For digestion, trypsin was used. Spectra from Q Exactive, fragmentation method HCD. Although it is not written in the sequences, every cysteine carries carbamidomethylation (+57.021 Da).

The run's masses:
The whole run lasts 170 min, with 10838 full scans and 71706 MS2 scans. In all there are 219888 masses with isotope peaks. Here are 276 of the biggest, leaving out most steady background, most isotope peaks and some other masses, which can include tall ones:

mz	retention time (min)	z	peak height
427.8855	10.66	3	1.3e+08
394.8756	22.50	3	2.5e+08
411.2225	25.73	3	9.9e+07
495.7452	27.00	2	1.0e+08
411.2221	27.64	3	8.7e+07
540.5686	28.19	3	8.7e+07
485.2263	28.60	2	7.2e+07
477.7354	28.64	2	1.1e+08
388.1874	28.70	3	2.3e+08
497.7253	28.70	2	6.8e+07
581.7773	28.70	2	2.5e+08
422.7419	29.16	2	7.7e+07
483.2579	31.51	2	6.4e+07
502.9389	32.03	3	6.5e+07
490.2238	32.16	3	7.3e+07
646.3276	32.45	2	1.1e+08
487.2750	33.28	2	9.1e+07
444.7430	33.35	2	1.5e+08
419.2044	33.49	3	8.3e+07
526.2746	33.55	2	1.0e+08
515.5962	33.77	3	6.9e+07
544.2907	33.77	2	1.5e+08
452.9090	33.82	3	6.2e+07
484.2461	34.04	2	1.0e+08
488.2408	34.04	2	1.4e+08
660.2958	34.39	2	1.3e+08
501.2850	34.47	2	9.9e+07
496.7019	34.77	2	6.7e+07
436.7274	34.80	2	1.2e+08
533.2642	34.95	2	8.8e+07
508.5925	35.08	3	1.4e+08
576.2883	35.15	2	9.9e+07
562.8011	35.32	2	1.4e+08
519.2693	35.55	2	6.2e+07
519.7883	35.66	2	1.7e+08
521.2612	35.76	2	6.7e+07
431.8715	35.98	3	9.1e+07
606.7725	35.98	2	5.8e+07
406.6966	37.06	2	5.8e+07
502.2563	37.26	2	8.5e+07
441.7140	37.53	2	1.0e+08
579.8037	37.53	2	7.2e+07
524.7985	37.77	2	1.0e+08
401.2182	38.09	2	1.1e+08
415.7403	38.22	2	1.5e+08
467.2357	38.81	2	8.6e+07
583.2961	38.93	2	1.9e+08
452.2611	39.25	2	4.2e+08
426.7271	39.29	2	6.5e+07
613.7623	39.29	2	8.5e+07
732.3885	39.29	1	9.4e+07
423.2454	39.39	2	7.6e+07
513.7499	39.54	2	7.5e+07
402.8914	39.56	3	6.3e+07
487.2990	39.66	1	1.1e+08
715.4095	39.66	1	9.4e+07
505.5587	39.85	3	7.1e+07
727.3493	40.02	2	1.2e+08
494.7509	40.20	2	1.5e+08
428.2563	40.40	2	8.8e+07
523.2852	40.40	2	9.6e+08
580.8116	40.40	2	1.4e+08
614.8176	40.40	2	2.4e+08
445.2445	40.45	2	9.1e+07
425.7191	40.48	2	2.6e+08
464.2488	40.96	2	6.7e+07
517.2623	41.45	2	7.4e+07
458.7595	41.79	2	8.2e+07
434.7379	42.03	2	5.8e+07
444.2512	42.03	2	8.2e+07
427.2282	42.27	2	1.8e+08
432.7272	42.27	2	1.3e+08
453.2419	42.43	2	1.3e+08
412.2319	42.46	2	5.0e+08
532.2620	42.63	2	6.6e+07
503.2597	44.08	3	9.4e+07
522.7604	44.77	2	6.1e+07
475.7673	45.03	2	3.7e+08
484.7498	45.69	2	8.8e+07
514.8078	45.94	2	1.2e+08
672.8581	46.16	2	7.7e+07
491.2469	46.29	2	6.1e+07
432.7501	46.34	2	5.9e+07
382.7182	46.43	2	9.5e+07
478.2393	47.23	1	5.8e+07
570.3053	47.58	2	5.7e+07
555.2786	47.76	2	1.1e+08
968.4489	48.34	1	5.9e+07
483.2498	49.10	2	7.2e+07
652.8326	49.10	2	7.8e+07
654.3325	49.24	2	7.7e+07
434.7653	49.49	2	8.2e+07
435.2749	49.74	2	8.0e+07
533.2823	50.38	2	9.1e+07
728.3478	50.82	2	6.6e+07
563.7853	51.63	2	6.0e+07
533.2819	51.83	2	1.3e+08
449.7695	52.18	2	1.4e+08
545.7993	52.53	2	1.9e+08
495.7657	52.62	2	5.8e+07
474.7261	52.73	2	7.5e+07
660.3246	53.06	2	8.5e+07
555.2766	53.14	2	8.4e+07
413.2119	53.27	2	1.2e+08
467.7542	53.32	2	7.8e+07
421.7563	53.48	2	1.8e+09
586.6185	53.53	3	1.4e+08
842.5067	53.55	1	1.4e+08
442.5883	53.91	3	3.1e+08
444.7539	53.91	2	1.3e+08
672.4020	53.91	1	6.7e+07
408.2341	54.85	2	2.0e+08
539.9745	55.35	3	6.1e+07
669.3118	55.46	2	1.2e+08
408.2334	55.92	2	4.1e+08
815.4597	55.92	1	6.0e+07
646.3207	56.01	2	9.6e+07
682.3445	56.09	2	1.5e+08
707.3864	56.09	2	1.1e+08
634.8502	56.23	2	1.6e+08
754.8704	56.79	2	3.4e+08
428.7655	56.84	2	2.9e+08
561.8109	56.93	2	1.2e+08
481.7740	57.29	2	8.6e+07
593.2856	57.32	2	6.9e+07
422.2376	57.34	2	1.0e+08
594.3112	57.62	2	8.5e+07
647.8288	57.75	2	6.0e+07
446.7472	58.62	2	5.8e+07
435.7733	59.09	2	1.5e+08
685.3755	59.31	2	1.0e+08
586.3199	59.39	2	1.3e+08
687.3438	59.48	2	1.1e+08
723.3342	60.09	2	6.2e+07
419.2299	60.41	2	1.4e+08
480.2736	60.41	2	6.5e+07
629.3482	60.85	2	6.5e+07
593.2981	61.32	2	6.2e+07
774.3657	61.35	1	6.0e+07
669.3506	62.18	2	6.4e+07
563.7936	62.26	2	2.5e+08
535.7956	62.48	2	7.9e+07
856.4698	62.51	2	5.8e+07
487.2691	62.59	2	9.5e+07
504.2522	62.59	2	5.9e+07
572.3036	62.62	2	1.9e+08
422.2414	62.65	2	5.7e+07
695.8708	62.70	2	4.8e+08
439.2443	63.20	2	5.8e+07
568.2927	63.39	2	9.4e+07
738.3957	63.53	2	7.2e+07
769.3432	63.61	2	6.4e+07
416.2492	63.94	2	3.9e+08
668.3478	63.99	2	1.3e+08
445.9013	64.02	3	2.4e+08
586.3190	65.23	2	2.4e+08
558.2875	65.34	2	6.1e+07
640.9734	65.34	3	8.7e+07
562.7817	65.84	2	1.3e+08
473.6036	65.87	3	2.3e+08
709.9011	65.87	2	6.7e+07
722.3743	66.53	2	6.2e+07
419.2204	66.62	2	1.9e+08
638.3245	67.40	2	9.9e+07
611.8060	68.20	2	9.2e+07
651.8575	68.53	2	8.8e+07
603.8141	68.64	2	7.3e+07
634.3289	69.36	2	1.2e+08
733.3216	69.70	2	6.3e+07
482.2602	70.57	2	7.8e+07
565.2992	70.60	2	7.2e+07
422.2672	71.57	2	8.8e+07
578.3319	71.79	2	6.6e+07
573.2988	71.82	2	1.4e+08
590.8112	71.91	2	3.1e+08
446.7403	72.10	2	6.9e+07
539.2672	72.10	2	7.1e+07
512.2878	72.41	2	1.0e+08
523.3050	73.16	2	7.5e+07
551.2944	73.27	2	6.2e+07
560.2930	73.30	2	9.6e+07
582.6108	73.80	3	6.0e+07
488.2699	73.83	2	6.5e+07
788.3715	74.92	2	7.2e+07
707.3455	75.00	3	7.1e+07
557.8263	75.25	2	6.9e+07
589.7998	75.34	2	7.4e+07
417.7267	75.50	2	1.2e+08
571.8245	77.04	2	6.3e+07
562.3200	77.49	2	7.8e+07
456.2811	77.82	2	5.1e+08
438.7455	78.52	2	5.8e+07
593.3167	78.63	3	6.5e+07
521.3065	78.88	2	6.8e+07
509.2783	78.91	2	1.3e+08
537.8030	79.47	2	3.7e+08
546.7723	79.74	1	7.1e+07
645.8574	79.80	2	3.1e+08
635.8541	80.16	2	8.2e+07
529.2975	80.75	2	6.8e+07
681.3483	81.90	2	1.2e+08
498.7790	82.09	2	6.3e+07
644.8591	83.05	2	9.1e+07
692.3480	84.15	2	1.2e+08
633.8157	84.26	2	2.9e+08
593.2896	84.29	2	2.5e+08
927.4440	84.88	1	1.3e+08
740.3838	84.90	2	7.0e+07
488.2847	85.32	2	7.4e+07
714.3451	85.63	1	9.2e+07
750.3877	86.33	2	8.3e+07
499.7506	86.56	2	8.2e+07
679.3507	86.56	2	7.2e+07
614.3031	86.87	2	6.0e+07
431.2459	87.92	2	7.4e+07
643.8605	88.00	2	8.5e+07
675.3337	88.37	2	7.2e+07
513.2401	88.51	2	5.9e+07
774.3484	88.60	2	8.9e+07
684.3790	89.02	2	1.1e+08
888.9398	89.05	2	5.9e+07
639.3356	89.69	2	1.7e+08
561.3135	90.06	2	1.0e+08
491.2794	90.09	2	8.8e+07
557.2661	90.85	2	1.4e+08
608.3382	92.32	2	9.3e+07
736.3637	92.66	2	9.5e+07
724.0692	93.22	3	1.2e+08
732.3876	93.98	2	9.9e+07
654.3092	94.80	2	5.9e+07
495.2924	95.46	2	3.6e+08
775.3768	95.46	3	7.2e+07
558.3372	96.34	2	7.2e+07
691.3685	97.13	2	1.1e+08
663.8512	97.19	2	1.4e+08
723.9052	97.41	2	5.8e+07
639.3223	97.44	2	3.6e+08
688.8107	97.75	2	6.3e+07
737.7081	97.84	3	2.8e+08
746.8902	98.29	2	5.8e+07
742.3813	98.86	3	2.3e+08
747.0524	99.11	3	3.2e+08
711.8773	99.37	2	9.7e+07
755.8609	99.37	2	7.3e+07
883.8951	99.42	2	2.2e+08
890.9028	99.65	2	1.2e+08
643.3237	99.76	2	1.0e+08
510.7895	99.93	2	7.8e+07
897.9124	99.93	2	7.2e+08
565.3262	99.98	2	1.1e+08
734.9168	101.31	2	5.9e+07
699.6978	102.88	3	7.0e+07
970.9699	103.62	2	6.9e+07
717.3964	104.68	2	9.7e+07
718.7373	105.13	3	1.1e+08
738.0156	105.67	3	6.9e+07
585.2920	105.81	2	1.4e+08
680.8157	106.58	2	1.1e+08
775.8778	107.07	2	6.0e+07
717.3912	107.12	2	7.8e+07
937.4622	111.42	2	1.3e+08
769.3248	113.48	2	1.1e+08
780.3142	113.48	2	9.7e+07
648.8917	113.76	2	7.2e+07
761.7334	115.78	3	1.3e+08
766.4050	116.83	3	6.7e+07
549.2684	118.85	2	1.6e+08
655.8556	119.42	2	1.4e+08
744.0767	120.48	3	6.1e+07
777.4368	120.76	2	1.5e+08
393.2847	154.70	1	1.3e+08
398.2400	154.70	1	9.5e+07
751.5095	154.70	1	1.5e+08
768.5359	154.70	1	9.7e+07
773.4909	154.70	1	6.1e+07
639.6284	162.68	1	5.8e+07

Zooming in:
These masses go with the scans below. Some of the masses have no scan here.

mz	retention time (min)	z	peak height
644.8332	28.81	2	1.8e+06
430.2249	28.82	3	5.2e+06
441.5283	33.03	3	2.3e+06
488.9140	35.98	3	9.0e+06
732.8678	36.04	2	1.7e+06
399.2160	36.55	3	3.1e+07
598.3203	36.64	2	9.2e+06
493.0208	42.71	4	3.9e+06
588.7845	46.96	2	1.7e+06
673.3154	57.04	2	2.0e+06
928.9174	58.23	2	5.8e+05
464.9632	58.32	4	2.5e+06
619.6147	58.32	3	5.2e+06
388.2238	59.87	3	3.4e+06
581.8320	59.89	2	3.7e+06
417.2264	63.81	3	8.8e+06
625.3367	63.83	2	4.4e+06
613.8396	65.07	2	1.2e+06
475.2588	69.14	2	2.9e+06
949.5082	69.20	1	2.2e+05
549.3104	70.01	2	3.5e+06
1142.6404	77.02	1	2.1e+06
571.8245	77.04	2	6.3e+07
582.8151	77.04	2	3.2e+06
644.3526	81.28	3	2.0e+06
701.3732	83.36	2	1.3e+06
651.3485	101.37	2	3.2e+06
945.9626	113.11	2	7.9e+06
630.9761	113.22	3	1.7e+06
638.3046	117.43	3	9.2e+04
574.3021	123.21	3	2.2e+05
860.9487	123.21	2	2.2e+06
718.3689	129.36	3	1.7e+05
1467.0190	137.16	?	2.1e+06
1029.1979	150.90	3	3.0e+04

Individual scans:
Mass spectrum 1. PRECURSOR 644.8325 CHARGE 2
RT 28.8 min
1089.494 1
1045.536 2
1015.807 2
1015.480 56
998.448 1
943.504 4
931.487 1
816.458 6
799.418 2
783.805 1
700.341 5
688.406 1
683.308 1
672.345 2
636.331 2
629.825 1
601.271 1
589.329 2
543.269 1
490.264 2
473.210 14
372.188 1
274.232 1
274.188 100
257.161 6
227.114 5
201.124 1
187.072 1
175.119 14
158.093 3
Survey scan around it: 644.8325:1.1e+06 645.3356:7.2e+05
Best candidate: SRNDQVVTDVR
Assignment confidence: 0.99
Alternative assignments: none
Ions assigned:
158.093 y1-NH3
175.119 y1
201.124 internal VT
227.114 b2-NH3
257.161 y2-NH3
274.188 y2
372.188 y3-NH3
473.210 b4
490.264 y4
589.329 y5
601.271 b5
636.331 precursor-NH3^2
672.345 a6
683.308 b6-NH3
688.406 y6
700.341 b6
799.418 b7
816.458 y7
931.487 y8
998.448 b9-NH3
1015.480 b9
1045.536 y9

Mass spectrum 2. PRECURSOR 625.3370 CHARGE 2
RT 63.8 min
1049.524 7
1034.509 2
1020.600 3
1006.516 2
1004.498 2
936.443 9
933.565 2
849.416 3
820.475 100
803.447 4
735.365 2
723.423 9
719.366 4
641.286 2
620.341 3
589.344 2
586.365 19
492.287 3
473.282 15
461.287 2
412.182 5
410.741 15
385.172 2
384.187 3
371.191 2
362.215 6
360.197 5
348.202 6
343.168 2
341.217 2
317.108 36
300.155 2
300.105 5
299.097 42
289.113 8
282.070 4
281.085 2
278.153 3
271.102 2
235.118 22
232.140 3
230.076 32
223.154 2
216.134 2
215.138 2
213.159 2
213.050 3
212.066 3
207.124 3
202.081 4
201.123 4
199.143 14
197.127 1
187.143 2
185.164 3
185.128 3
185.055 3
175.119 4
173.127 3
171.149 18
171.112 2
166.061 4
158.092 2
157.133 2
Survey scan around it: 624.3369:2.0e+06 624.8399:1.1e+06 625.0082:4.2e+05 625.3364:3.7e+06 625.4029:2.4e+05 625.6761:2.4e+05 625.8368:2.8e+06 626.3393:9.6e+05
Best candidate: DNSIPHIIQGR
Assignment confidence: 0.99
Alternative assignments: none
Ions assigned:
158.092 y1-NH3
173.127 internal SI-CO
175.119 y1
201.123 internal SI
202.081 a2
207.124 internal PH-CO
212.066 b2-H2O
213.050 b2-NH3
230.076 b2
232.140 y2
235.118 internal PH
289.113 a3
299.097 b3-H2O
317.108 b3
343.168 y3-NH3
348.202 internal IPH
360.197 y3
362.215 y6^2
410.741 y7^2
412.182 b4-H2O
461.287 internal IPHI
473.282 y4
586.365 y5
589.344 internal PHIIQ
723.423 y6
803.447 y7-NH3
820.475 y7
933.565 y8
1020.600 y9

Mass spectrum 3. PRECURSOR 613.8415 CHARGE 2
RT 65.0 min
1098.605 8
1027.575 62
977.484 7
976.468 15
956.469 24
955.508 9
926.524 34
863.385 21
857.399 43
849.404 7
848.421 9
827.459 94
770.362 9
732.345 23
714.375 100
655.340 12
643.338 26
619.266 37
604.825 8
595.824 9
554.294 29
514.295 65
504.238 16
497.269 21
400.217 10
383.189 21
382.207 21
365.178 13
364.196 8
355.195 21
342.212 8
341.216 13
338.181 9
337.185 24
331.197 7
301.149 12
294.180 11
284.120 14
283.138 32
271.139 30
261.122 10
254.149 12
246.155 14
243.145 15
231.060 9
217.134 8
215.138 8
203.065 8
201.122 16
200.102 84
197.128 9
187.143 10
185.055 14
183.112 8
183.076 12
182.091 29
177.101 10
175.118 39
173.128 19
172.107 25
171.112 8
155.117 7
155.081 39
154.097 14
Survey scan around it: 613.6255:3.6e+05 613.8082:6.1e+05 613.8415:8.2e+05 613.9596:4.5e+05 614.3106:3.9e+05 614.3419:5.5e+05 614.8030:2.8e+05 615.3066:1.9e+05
Best candidate: no confident match

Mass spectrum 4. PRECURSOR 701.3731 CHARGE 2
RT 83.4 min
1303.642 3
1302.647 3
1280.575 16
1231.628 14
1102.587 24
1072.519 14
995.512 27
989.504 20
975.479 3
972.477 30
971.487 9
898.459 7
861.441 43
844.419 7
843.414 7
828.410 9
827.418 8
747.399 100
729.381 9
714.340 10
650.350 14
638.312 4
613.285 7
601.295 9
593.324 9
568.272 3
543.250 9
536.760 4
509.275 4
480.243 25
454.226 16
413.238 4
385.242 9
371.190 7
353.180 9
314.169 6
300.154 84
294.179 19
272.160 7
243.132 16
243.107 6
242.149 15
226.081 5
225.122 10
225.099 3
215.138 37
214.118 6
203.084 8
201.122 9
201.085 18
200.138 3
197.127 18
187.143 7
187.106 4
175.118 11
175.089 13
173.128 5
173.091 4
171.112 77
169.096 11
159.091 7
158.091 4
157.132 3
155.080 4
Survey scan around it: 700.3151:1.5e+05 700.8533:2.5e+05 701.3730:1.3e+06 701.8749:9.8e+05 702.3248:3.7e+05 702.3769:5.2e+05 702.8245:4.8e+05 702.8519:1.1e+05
Best candidate: VAEIQNPGLGEFK
Assignment confidence: 0.99
Alternative assignments: none
Ions assigned:
155.080 internal PG
171.112 b2
173.091 internal AE-CO
201.085 internal AE
215.138 internal EI-CO
225.122 internal EI-H2O
242.149 internal IQ
243.107 internal QN
243.132 internal EI
272.160 a3
294.179 y2
300.154 b3
314.169 internal AEI
353.180 internal EIQ-H2O
371.190 internal EIQ
385.242 a4
413.238 b4
454.226 internal PGLGE
480.243 y4
593.324 y5
601.295 internal PGLGEF
638.312 b6-NH3
650.350 y6
747.399 y7
844.419 y8-NH3
861.441 y8
971.487 y9-H2O
972.477 y9-NH3
989.504 y9
1102.587 y10
1231.628 y11

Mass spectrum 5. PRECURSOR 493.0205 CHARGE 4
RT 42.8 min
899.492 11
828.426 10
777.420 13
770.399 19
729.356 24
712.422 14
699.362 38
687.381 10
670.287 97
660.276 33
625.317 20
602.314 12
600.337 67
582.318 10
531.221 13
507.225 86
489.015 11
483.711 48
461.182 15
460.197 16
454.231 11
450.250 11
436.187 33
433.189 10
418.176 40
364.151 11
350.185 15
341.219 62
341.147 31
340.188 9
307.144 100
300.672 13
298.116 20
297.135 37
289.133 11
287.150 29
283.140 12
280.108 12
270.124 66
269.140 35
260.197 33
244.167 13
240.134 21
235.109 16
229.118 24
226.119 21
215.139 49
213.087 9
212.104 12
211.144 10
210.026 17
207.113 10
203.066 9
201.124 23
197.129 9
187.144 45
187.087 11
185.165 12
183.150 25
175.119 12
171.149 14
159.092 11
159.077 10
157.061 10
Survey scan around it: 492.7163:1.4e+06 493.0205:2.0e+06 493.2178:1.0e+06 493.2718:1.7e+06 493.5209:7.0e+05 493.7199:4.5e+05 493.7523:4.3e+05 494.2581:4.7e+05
Best candidate: KVELEKDDLGNKPQDIK
Assignment confidence: 0.60
Alternative assignments: anything else (0.40)
Ions assigned:
211.144 b2-NH3
260.197 y2
300.672 y5^2
340.188 b3-NH3
450.250 y8^2
582.318 b5-NH3
600.337 y5
899.492 y8

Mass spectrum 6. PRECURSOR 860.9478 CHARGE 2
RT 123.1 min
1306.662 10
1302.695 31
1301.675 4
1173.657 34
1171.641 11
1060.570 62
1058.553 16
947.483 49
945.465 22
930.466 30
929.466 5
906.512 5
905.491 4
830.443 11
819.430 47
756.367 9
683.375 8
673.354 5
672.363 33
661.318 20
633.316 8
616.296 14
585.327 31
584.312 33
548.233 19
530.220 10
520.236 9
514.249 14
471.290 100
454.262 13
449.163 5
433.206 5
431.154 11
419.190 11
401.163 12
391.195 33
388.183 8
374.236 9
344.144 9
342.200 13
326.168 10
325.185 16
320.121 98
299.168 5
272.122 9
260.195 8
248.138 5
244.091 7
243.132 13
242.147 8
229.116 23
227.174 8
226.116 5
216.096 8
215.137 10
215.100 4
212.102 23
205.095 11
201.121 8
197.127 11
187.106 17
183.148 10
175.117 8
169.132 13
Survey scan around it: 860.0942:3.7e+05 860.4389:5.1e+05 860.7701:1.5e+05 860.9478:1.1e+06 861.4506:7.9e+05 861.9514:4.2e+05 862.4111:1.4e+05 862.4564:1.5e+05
Best candidate: FGDVELLQFSNPNLK
Assignment confidence: 0.99
Alternative assignments: none
Ions assigned:
187.106 internal DV-CO
201.121 internal VE-CO
205.095 b2
212.102 internal NP
215.100 internal DV
215.137 internal EL-CO
227.174 internal LL
229.116 internal VE
242.147 internal LQ
243.132 internal EL
260.195 y2
272.122 internal GDV
320.121 b3
325.185 internal PNL
342.200 internal VEL
344.144 internal DVE
374.236 y3
391.195 a4
401.163 internal GDVE
419.190 b4
454.262 y4-NH3
471.290 y4
520.236 a5
530.220 b5-H2O
548.233 b5
585.327 y5
633.316 a6
661.318 b6
672.363 y6
819.430 y7
929.466 y8-H2O
930.466 y8-NH3
947.483 y8
1060.570 y9
1173.657 y10
1302.695 y11

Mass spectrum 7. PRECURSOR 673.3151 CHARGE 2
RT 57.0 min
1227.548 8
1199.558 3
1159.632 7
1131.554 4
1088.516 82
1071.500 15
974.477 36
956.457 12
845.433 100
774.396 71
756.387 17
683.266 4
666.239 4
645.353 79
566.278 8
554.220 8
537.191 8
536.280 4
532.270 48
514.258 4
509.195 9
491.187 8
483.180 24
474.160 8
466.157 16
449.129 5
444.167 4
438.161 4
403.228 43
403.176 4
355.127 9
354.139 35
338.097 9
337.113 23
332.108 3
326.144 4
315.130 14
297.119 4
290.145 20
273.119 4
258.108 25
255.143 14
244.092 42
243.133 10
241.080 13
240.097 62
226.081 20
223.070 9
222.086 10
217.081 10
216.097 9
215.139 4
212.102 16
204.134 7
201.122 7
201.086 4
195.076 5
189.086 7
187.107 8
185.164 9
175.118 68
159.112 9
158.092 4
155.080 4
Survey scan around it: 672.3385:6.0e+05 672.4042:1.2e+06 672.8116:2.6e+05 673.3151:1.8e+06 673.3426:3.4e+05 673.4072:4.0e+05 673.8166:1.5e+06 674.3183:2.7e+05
Best candidate: EQNEAEIELDR
Assignment confidence: 0.99
Alternative assignments: none
Ions assigned:
158.092 y1-NH3
175.118 y1
201.086 internal EA
215.139 internal EI-CO
216.097 internal NE-CO
226.081 internal NE-H2O
240.097 b2-H2O
241.080 b2-NH3
243.133 internal EI
244.092 internal NE
258.108 b2
273.119 y2-NH3
290.145 y2
297.119 internal NEA-H2O
315.130 internal NEA
354.139 b3-H2O
355.127 b3-NH3
403.228 y3
483.180 b4-H2O
514.258 y4-H2O
532.270 y4
554.220 b5-H2O
645.353 y5
683.266 b6-H2O
756.387 y6-H2O
774.396 y6
845.433 y7
956.457 y8-H2O
974.477 y8
1071.500 y9-NH3
1088.516 y9
1199.558 y10-NH3

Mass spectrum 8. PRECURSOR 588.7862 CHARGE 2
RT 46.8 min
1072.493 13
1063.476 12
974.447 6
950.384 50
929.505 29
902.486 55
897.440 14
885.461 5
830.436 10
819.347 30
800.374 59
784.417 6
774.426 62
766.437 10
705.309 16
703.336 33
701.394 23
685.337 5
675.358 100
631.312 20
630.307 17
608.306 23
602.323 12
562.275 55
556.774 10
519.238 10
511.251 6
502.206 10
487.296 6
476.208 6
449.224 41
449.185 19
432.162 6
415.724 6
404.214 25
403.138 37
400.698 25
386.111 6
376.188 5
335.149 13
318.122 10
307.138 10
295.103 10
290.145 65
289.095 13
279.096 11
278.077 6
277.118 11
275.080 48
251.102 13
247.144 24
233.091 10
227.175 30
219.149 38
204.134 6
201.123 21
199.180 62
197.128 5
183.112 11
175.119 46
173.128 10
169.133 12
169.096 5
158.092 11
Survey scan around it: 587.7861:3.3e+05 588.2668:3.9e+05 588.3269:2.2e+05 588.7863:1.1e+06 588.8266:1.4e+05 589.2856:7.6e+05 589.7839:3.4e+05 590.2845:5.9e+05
Best candidate: NCQVLINCR
Assignment confidence: 0.99
Alternative assignments: none
Ions assigned:
158.092 y1-NH3
175.119 y1
275.080 b2
318.122 y2-NH3
335.149 y2
386.111 b3-NH3
403.138 b3
432.162 y3-NH3
502.206 b4
562.275 y4
675.358 y5
774.426 y6
885.461 y7-NH3
902.486 y7

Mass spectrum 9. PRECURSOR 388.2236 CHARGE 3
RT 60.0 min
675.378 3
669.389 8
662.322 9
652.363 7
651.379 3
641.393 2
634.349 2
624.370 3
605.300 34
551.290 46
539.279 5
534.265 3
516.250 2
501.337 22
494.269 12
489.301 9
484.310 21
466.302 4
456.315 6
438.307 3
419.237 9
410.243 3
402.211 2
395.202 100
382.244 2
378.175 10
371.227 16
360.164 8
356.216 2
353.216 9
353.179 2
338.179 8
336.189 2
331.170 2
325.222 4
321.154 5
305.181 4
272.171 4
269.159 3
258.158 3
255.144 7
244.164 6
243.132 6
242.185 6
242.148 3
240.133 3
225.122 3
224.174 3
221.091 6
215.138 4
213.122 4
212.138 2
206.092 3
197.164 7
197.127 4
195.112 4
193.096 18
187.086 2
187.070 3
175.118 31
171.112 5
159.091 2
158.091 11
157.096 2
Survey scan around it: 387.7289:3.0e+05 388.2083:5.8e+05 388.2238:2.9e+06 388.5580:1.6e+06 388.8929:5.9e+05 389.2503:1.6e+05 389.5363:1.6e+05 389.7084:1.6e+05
Best candidate: KLELQGVGYR
Assignment confidence: 0.99
Alternative assignments: none
Ions assigned:
157.096 internal GV
158.091 y1-NH3
175.118 y1
193.096 internal GY-CO
215.138 internal LE-CO
221.091 internal GY
224.174 b2-H2O
225.122 internal LE-H2O
242.148 internal LQ
242.185 b2
243.132 internal LE
321.154 y2-NH3
338.179 y2
353.216 b3-H2O
356.216 internal LEL
371.227 b3
378.175 y3-NH3
395.202 y3
456.315 a4
466.302 b4-H2O
484.310 b4
494.269 y4
534.265 y5-NH3
551.290 y5
641.393 a6
651.379 b6-H2O
652.363 b6-NH3
662.322 y6-NH3
669.389 b6

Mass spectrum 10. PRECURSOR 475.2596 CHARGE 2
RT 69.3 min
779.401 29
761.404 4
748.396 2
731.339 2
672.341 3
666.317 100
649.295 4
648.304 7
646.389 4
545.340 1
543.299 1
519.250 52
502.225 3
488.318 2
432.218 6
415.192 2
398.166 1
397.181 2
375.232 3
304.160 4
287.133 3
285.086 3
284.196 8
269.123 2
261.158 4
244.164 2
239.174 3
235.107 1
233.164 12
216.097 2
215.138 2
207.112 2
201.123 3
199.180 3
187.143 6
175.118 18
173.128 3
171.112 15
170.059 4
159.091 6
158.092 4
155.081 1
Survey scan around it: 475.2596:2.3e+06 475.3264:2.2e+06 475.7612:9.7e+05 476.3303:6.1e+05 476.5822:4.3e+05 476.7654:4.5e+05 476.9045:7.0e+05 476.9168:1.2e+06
Best candidate: GLIFSQER
Assignment confidence: 0.95
Alternative assignments: none
Ions assigned:
158.092 y1-NH3
171.112 b2
175.118 y1
207.112 internal FS-CO
216.097 internal SQ
233.164 internal IF-CO
235.107 internal FS
261.158 internal IF
284.196 b3
287.133 y2-NH3
304.160 y2
415.192 y3-NH3
432.218 y3
502.225 y4-NH3
519.250 y4
648.304 y5-H2O
649.295 y5-NH3
666.317 y5
779.401 y6

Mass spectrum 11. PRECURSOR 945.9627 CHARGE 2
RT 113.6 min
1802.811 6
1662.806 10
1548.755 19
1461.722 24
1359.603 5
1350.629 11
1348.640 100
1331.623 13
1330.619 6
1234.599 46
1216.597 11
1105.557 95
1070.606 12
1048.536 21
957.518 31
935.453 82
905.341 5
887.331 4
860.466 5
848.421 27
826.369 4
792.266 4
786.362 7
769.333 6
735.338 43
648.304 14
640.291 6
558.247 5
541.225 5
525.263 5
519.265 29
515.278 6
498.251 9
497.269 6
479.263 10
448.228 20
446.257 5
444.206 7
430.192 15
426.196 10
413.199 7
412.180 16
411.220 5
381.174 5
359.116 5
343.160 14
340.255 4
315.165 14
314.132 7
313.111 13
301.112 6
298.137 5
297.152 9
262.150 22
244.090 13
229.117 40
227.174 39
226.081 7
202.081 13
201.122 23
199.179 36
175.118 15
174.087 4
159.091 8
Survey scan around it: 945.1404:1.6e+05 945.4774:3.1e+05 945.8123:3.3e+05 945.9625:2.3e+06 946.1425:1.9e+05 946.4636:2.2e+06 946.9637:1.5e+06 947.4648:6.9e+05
Best candidate: VENSLNEGLSLSEAWSR
Assignment confidence: 0.99
Alternative assignments: none
Ions assigned:
159.091 Imm-W
174.087 internal NS-CO
175.118 y1
201.122 a2
202.081 internal NS
226.081 internal EN-H2O
229.117 b2
244.090 internal EN
262.150 y2
301.112 internal NEG
315.165 a3
343.160 b3
412.180 b4-H2O
430.192 b4
444.206 internal ENSL
448.228 y3
519.265 y4
525.263 b5-H2O
640.291 b6-NH3
648.304 y5
735.338 y6
769.333 b7-NH3
786.362 b7
848.421 y7
935.453 y8
1048.536 y9
1105.557 y10
1216.597 y11-H2O
1234.599 y11
1330.619 y12-H2O
1331.623 y12-NH3
1348.640 y12
1461.722 y13
1548.755 y14
1662.806 y15

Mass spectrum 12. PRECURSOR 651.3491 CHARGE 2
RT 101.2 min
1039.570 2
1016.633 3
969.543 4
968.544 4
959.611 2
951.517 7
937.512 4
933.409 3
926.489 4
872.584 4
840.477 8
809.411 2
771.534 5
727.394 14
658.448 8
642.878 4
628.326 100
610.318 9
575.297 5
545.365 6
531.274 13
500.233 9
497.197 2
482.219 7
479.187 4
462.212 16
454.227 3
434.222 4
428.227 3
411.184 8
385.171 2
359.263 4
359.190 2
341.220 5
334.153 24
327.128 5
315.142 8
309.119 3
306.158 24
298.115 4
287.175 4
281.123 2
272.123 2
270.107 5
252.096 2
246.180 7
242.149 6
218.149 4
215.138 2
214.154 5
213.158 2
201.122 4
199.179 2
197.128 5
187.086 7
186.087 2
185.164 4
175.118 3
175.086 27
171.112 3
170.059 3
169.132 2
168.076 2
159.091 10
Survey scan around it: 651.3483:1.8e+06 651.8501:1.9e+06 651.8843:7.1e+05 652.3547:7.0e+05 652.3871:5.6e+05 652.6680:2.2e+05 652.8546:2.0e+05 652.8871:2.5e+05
Best candidate: FWQLVPPSEAK
Assignment confidence: 0.99
Alternative assignments: none
Ions assigned:
159.091 Imm-W
169.132 internal VP-CO
185.164 internal LV-CO
197.128 internal VP
201.122 y2-NH3
213.158 internal LV
214.154 internal QL-CO
218.149 y2
242.149 internal QL
306.158 a2
315.142 internal WQ
334.153 b2
385.171 internal PSEA
411.184 internal PPSE
428.227 internal WQL
434.222 y4
462.212 b3
482.219 internal PPSEA
531.274 y5
575.297 b4
610.318 y6-H2O
628.326 y6
727.394 y7
840.477 y8
951.517 y9-NH3
968.544 y9
969.543 y9+i

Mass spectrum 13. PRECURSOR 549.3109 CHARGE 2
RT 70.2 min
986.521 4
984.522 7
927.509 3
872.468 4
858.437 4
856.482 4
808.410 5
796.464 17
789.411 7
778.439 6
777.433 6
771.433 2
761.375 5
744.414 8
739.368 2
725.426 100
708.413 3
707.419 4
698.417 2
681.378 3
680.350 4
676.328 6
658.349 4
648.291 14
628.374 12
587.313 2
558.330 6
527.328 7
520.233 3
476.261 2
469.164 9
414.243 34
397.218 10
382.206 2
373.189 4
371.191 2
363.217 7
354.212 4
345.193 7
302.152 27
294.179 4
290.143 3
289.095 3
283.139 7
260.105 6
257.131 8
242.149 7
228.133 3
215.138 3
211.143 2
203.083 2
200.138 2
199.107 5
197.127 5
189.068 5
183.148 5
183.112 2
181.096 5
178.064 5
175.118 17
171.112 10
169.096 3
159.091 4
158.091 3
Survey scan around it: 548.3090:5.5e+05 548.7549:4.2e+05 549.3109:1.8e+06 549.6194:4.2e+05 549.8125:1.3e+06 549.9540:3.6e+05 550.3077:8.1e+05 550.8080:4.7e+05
Best candidate: LGMAPTIPAAR
Assignment confidence: 0.99
Alternative assignments: none
Ions assigned:
158.091 y1-NH3
169.096 internal AP
171.112 b2
175.118 y1
181.096 internal PT-H2O
183.148 internal IP-CO
189.068 internal GM
197.127 internal TI-H2O
199.107 internal PT
203.083 internal MA
211.143 internal IP
215.138 internal TI
260.105 internal GMA
302.152 b3
345.193 a4
354.212 y7-H2O^2
363.217 y7^2
373.189 b4
397.218 y4-NH3
414.243 y4
527.328 y5
628.374 y6
707.419 y7-H2O
725.426 y7
796.464 y8
927.509 y9
984.522 y10

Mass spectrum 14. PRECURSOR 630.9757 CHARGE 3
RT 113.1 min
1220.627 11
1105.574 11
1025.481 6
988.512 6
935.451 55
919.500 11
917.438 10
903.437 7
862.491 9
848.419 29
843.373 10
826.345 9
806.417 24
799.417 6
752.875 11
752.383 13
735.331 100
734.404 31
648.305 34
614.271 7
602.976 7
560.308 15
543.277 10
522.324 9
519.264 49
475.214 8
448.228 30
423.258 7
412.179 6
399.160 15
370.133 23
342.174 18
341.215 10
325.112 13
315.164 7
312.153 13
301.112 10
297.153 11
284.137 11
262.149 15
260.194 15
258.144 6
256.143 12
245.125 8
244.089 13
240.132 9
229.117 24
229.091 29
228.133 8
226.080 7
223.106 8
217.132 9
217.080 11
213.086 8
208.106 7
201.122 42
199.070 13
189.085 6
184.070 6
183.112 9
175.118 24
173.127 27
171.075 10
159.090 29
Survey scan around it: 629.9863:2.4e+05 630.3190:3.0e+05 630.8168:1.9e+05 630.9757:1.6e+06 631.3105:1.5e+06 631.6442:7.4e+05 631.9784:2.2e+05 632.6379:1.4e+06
Same neutral mass as scan 11, at another charge and at about the same time. The peaks in common include scan 11's y1, y2, y3, y4, y5, y6, y7 and y8.
Best candidate: VENSLNEGLSLSEAWSR
Assignment confidence: 0.99
Alternative assignments: none
Ions assigned:
159.090 Imm-W
175.118 y1
189.085 internal SE-CO
199.070 internal SE-H2O
201.122 a2
217.080 internal SE
226.080 internal EN-H2O
228.133 internal LN
229.117 b2
240.132 internal GLS-H2O
244.089 internal EN
245.125 y2-NH3
258.144 internal GLS
262.149 y2
301.112 internal NEG
315.164 a3
412.179 b4-H2O
448.228 y3
519.264 y4
543.277 b5
648.305 y5
735.331 y6
826.345 b8-NH3
843.373 b8
848.419 y7
917.438 y8-H2O
935.451 y8
1025.481 b10-H2O

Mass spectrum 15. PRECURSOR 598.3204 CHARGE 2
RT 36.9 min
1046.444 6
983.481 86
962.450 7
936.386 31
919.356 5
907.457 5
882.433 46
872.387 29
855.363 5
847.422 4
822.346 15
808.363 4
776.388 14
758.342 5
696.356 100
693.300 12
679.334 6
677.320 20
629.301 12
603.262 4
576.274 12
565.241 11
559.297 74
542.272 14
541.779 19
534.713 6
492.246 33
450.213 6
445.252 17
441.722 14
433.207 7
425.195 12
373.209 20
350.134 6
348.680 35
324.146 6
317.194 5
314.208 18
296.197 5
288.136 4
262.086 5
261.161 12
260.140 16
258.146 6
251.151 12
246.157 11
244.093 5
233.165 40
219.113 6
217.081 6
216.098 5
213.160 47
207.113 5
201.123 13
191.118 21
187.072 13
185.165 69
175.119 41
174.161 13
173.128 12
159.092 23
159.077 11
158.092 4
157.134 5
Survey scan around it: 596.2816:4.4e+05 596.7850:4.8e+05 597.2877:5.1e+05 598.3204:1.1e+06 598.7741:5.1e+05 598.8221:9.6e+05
Best candidate: IVTWHNQAAR
Assignment confidence: 0.99
Alternative assignments: none
Ions assigned:
158.092 y1-NH3
159.092 Imm-W
173.128 internal VT-CO
175.119 y1
185.165 a2
201.123 internal VT
213.160 b2
246.157 y2
260.140 internal TW-CO
288.136 internal TW
296.197 b3-H2O
314.208 b3
317.194 y3
324.146 internal WH
348.680 y6^2
425.195 internal TWH
433.207 y7-NH3^2
441.722 y7^2
445.252 y4
492.246 y8^2
541.779 y9^2
542.272 y5-NH3
559.297 y5
679.334 y6-NH3
696.356 y6
882.433 y7
983.481 y8

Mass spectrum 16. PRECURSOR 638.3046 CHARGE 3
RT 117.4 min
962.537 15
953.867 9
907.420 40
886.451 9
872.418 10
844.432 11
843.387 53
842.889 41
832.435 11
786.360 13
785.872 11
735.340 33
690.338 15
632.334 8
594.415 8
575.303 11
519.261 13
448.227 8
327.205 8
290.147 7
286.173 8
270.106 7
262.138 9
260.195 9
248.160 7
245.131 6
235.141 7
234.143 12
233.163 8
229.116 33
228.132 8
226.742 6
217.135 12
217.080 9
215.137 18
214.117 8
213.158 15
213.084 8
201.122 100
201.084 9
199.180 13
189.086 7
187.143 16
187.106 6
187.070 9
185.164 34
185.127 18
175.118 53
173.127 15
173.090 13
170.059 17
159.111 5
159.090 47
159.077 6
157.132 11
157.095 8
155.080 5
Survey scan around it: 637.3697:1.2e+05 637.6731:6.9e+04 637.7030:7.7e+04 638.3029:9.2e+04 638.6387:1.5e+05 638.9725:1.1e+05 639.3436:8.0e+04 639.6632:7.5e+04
Relative to scan 11, the neutral mass is about 21.98 Da heavier. Recurring here: scan 11's b2, b7, y1, y3 and y4.
Best candidate: VENSLNEGLSLSEAWSR with a sodium ion in place of a proton (+21.982 Da) (unlocalised)
Assignment confidence: 0.90
Alternative assignments: none
Ions assigned:
159.077 internal EG-CO
159.090 Imm-W
175.118 y1
187.070 internal EG
201.122 a2
228.132 internal LN
229.116 b2
448.227 y3
519.261 y4
785.872 y14^2
786.360 b7
842.889 y15^2
843.387 b8
907.420 y16^2

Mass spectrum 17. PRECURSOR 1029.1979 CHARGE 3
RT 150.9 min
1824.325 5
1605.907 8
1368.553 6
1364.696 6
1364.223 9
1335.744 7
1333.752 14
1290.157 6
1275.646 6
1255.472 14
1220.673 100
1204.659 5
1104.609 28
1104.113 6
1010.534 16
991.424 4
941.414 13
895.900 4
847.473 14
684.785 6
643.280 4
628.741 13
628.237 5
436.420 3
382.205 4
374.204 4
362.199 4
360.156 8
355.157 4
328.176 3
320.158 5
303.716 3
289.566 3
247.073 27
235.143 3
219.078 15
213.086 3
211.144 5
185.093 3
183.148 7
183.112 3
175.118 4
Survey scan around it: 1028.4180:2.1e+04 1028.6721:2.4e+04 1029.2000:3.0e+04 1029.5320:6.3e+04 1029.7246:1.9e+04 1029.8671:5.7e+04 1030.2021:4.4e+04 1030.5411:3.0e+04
Best candidate: DMIFEQDPEQILSAILPLYFNGQILR with a sodium ion in place of a proton (+21.982 Da); the site is not settled
Assignment confidence: 0.40
Alternative assignments: anything else (0.60)
Ions assigned:
175.118 y1
183.148 internal LP-CO
211.144 internal LP
213.086 internal DP
219.078 a2
247.073 b2
360.156 b3
374.204 internal PLY
847.473 y7
1010.534 y8
1104.113 y19^2
1220.673 y10
1255.472 b10
1290.157 y22^2
1333.752 y11
1368.553 b11

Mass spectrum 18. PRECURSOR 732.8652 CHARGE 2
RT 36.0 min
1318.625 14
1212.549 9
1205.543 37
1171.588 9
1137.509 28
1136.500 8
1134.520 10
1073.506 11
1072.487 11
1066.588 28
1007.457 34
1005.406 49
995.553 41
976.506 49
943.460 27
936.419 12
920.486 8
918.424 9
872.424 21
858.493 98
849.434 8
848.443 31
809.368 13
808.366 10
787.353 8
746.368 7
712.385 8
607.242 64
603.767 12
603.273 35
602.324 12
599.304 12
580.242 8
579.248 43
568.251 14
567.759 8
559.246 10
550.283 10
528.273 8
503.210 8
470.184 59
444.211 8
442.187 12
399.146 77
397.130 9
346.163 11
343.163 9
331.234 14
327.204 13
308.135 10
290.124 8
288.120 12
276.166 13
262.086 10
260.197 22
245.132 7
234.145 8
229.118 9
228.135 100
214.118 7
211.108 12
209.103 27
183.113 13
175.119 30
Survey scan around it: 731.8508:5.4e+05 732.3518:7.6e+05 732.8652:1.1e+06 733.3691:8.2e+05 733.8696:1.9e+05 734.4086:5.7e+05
Best candidate: TCHAHPTLSEAIK
Assignment confidence: 0.99
Alternative assignments: none
Ions assigned:
209.103 internal HA
260.197 y2
262.086 b2
288.120 internal SEA
331.234 y3
346.163 internal HAH
399.146 b3
442.187 a4
470.184 b4
567.759 b10^2
579.248 a5
599.304 internal PTLSEA
602.324 y11^2
603.273 b11^2
607.242 b5
858.493 y8
918.424 b8
995.553 y9
1066.588 y10
1205.543 b11
1318.625 b12

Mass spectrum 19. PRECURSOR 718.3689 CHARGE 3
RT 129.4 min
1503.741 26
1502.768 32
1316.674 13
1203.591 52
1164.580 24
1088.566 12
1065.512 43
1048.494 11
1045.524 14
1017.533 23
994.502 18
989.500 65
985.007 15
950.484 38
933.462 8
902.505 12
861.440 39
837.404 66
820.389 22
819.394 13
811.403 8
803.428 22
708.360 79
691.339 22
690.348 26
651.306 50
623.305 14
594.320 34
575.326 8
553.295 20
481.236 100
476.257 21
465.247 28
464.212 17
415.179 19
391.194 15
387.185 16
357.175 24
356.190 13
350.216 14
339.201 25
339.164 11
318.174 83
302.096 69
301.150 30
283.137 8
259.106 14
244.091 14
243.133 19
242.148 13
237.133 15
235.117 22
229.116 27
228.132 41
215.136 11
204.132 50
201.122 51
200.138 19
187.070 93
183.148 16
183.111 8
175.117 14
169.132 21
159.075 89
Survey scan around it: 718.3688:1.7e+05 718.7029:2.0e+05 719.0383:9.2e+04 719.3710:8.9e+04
Best candidate: GEDLVHPIQVDLENLYNGK
Assignment confidence: 0.99
Alternative assignments: none
Ions assigned:
159.075 a2
187.070 b2
200.138 internal QV-CO
201.122 internal DL-CO
204.132 y2
215.136 internal LE-CO
228.132 internal QV
229.116 internal DL
235.117 internal HP
237.133 internal VH
242.148 internal IQ
243.133 internal LE
244.091 internal EN
301.150 y3-NH3
302.096 b3
318.174 y3
339.164 internal LEN-H2O
339.201 internal PIQ
350.216 internal LVH
357.175 internal LEN
387.185 a4
391.194 internal NLY
415.179 b4
464.212 y4-NH3
476.257 internal HPIQ
481.236 y4
553.295 internal PIQVD
594.320 y5
623.305 a6
651.306 b6
691.339 y6-NH3
708.360 y6
819.394 y7-H2O
837.404 y7
861.440 b8
933.462 y8-NH3
950.484 y8
989.500 b9
1048.494 y9-NH3
1065.512 y9
1088.566 b10
1164.580 y10
1203.591 b11
1316.674 b12
1502.768 y13

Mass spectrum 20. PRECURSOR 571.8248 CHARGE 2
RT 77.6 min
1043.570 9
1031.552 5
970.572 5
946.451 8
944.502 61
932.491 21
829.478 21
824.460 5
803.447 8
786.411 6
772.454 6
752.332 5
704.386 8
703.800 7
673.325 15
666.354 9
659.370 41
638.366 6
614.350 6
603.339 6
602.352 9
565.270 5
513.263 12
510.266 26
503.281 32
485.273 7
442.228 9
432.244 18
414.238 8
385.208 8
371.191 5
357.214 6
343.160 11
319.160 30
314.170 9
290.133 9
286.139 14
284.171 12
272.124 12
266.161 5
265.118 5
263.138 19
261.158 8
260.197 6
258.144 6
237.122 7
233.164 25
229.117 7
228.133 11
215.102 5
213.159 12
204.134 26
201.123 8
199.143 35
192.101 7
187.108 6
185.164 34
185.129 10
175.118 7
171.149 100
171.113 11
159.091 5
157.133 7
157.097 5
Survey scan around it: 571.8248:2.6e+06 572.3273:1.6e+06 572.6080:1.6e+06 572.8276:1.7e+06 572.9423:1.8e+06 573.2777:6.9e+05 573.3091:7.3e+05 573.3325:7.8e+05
Best candidate: VVDGLGVAIDGK
Assignment confidence: 0.99
Alternative assignments: none
Ions assigned:
157.097 internal GV
157.133 internal AI-CO
171.113 internal GL
171.149 a2
185.129 internal AI
187.108 y2-NH3
199.143 b2
201.123 internal ID-CO
204.134 y2
215.102 internal VD
228.133 internal GLG
229.117 internal ID
272.124 internal VDG
286.139 internal DGL
314.170 b3
319.160 y3
343.160 internal DGLG
371.191 b4
385.208 internal VDGL
414.238 y4-H2O
432.244 y4
485.273 y5-H2O
503.281 y5
602.352 y6
659.370 y7
772.454 y8
829.478 y9
944.502 y10
1043.570 y11

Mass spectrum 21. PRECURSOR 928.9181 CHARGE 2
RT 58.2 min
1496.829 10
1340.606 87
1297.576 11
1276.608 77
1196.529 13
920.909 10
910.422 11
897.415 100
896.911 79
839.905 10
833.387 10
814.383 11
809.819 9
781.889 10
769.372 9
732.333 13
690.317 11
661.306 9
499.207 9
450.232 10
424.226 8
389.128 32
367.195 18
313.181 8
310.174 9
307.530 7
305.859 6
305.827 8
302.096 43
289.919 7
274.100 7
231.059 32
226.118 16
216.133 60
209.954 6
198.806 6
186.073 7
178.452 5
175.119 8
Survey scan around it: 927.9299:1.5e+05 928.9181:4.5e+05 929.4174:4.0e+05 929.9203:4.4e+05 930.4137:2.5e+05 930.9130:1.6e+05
Best candidate: DDASKPCHLTAFM[Oxidation]GYK
Assignment confidence: 0.99
Alternative assignments: none
Ions assigned:
231.059 b2
274.100 a3
302.096 b3
310.174 y2
367.195 y3
389.128 b4
450.232 y4-CH4SO
499.207 b5-H2O
732.333 y6
833.387 y7
896.911 precursor-CH4SO^2
897.415 precursor-CH4SO^2+i
1196.529 b11
1276.608 y11-CH4SO
1340.606 y11

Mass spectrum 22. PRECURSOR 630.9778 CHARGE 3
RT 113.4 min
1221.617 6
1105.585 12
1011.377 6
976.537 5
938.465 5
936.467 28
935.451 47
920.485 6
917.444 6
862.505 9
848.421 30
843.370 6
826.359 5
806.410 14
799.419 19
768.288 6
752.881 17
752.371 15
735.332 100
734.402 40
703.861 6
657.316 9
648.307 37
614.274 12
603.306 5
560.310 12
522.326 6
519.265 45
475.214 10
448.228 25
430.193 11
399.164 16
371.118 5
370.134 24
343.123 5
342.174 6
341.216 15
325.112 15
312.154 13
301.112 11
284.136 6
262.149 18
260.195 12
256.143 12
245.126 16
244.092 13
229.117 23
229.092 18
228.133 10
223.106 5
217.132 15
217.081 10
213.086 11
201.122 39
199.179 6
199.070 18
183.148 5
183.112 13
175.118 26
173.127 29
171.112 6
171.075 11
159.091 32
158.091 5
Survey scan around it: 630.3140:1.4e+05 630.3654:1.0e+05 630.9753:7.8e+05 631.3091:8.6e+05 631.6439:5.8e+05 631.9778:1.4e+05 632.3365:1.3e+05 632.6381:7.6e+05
Same neutral mass as scan 11, in a different charge state and at about the same time. Shared peaks include that scan's y1, y2, y3, y4, y5, y6, y7 and y8.
Best candidate: VENSLNEGLSLSEAWSR
Assignment confidence: 0.99
Alternative assignments: none
Ions assigned:
158.091 y1-NH3
159.091 Imm-W
171.112 internal GL
175.118 y1
199.070 internal SE-H2O
201.122 a2
217.081 internal SE
228.133 internal LN
229.117 b2
244.092 internal EN
245.126 y2-NH3
262.149 y2
301.112 internal NEG
430.193 b4
448.228 y3
519.265 y4
648.307 y5
657.316 b6
735.332 y6
826.359 b8-NH3
848.421 y7
917.444 y8-H2O
935.451 y8

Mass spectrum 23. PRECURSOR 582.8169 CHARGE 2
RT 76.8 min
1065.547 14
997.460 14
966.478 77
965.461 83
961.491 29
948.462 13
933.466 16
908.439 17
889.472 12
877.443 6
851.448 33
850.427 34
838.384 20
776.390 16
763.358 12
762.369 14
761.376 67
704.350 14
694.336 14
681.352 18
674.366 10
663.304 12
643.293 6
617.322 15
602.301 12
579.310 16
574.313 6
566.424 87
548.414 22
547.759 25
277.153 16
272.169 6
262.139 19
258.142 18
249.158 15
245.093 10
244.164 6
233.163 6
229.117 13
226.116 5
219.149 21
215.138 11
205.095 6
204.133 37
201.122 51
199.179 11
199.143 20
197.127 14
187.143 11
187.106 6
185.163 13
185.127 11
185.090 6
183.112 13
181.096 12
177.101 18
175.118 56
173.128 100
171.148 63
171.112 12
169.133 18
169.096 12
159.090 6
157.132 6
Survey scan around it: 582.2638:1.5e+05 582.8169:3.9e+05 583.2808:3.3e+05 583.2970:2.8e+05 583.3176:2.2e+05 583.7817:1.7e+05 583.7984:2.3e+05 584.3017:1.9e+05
Best candidate: VVDGLGVAIDGK with a sodium ion in place of a proton (+21.982 Da); the site is not settled
Assignment confidence: 0.40
Alternative assignments: anything else (0.60)
Ions assigned:
171.148 a2
187.106 y2-NH3
199.143 b2
204.133 y2
681.352 y7
851.448 y9
948.462 y10-H2O
961.491 b10
966.478 y10
1065.547 y11

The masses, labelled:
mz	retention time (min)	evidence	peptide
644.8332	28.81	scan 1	SRNDQVVTDVR
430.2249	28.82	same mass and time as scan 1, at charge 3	SRNDQVVTDVR
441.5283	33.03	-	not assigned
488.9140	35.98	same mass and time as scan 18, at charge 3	TCHAHPTLSEAIK
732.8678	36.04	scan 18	TCHAHPTLSEAIK
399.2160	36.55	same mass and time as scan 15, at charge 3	IVTWHNQAAR
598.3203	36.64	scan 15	IVTWHNQAAR
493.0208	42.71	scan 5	KVELEKDDLGNKPQDIK (uncertain)
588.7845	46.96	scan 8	NCQVLINCR
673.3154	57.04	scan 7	EQNEAEIELDR
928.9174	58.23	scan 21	DDASKPCHLTAFM[Oxidation]GYK
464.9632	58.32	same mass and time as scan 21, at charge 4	DDASKPCHLTAFM[Oxidation]GYK
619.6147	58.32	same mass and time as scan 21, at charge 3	DDASKPCHLTAFM[Oxidation]GYK
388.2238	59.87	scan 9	KLELQGVGYR
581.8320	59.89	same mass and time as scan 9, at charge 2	KLELQGVGYR
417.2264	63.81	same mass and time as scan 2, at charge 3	DNSIPHIIQGR
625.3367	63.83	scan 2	DNSIPHIIQGR
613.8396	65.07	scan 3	not assigned
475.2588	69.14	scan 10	GLIFSQER
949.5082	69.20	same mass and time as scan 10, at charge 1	GLIFSQER
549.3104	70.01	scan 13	LGMAPTIPAAR
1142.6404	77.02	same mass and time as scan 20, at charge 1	VVDGLGVAIDGK
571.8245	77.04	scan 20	VVDGLGVAIDGK
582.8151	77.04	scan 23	VVDGLGVAIDGK plus a sodium ion in place of a proton (+21.982 Da), site not determined (only a guess)
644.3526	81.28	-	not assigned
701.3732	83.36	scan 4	VAEIQNPGLGEFK
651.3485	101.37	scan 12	FWQLVPPSEAK
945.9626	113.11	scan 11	VENSLNEGLSLSEAWSR
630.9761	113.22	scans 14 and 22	VENSLNEGLSLSEAWSR
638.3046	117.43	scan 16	VENSLNEGLSLSEAWSR plus a sodium ion in place of a proton (+21.982 Da), site not determined
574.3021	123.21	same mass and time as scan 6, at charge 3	FGDVELLQFSNPNLK
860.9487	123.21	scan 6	FGDVELLQFSNPNLK
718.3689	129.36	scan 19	GEDLVHPIQVDLENLYNGK
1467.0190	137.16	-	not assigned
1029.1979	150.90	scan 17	DMIFEQDPEQILSAILPLYFNGQILR, carrying a sodium ion in place of a proton (+21.982 Da) at an undetermined site (only a guess)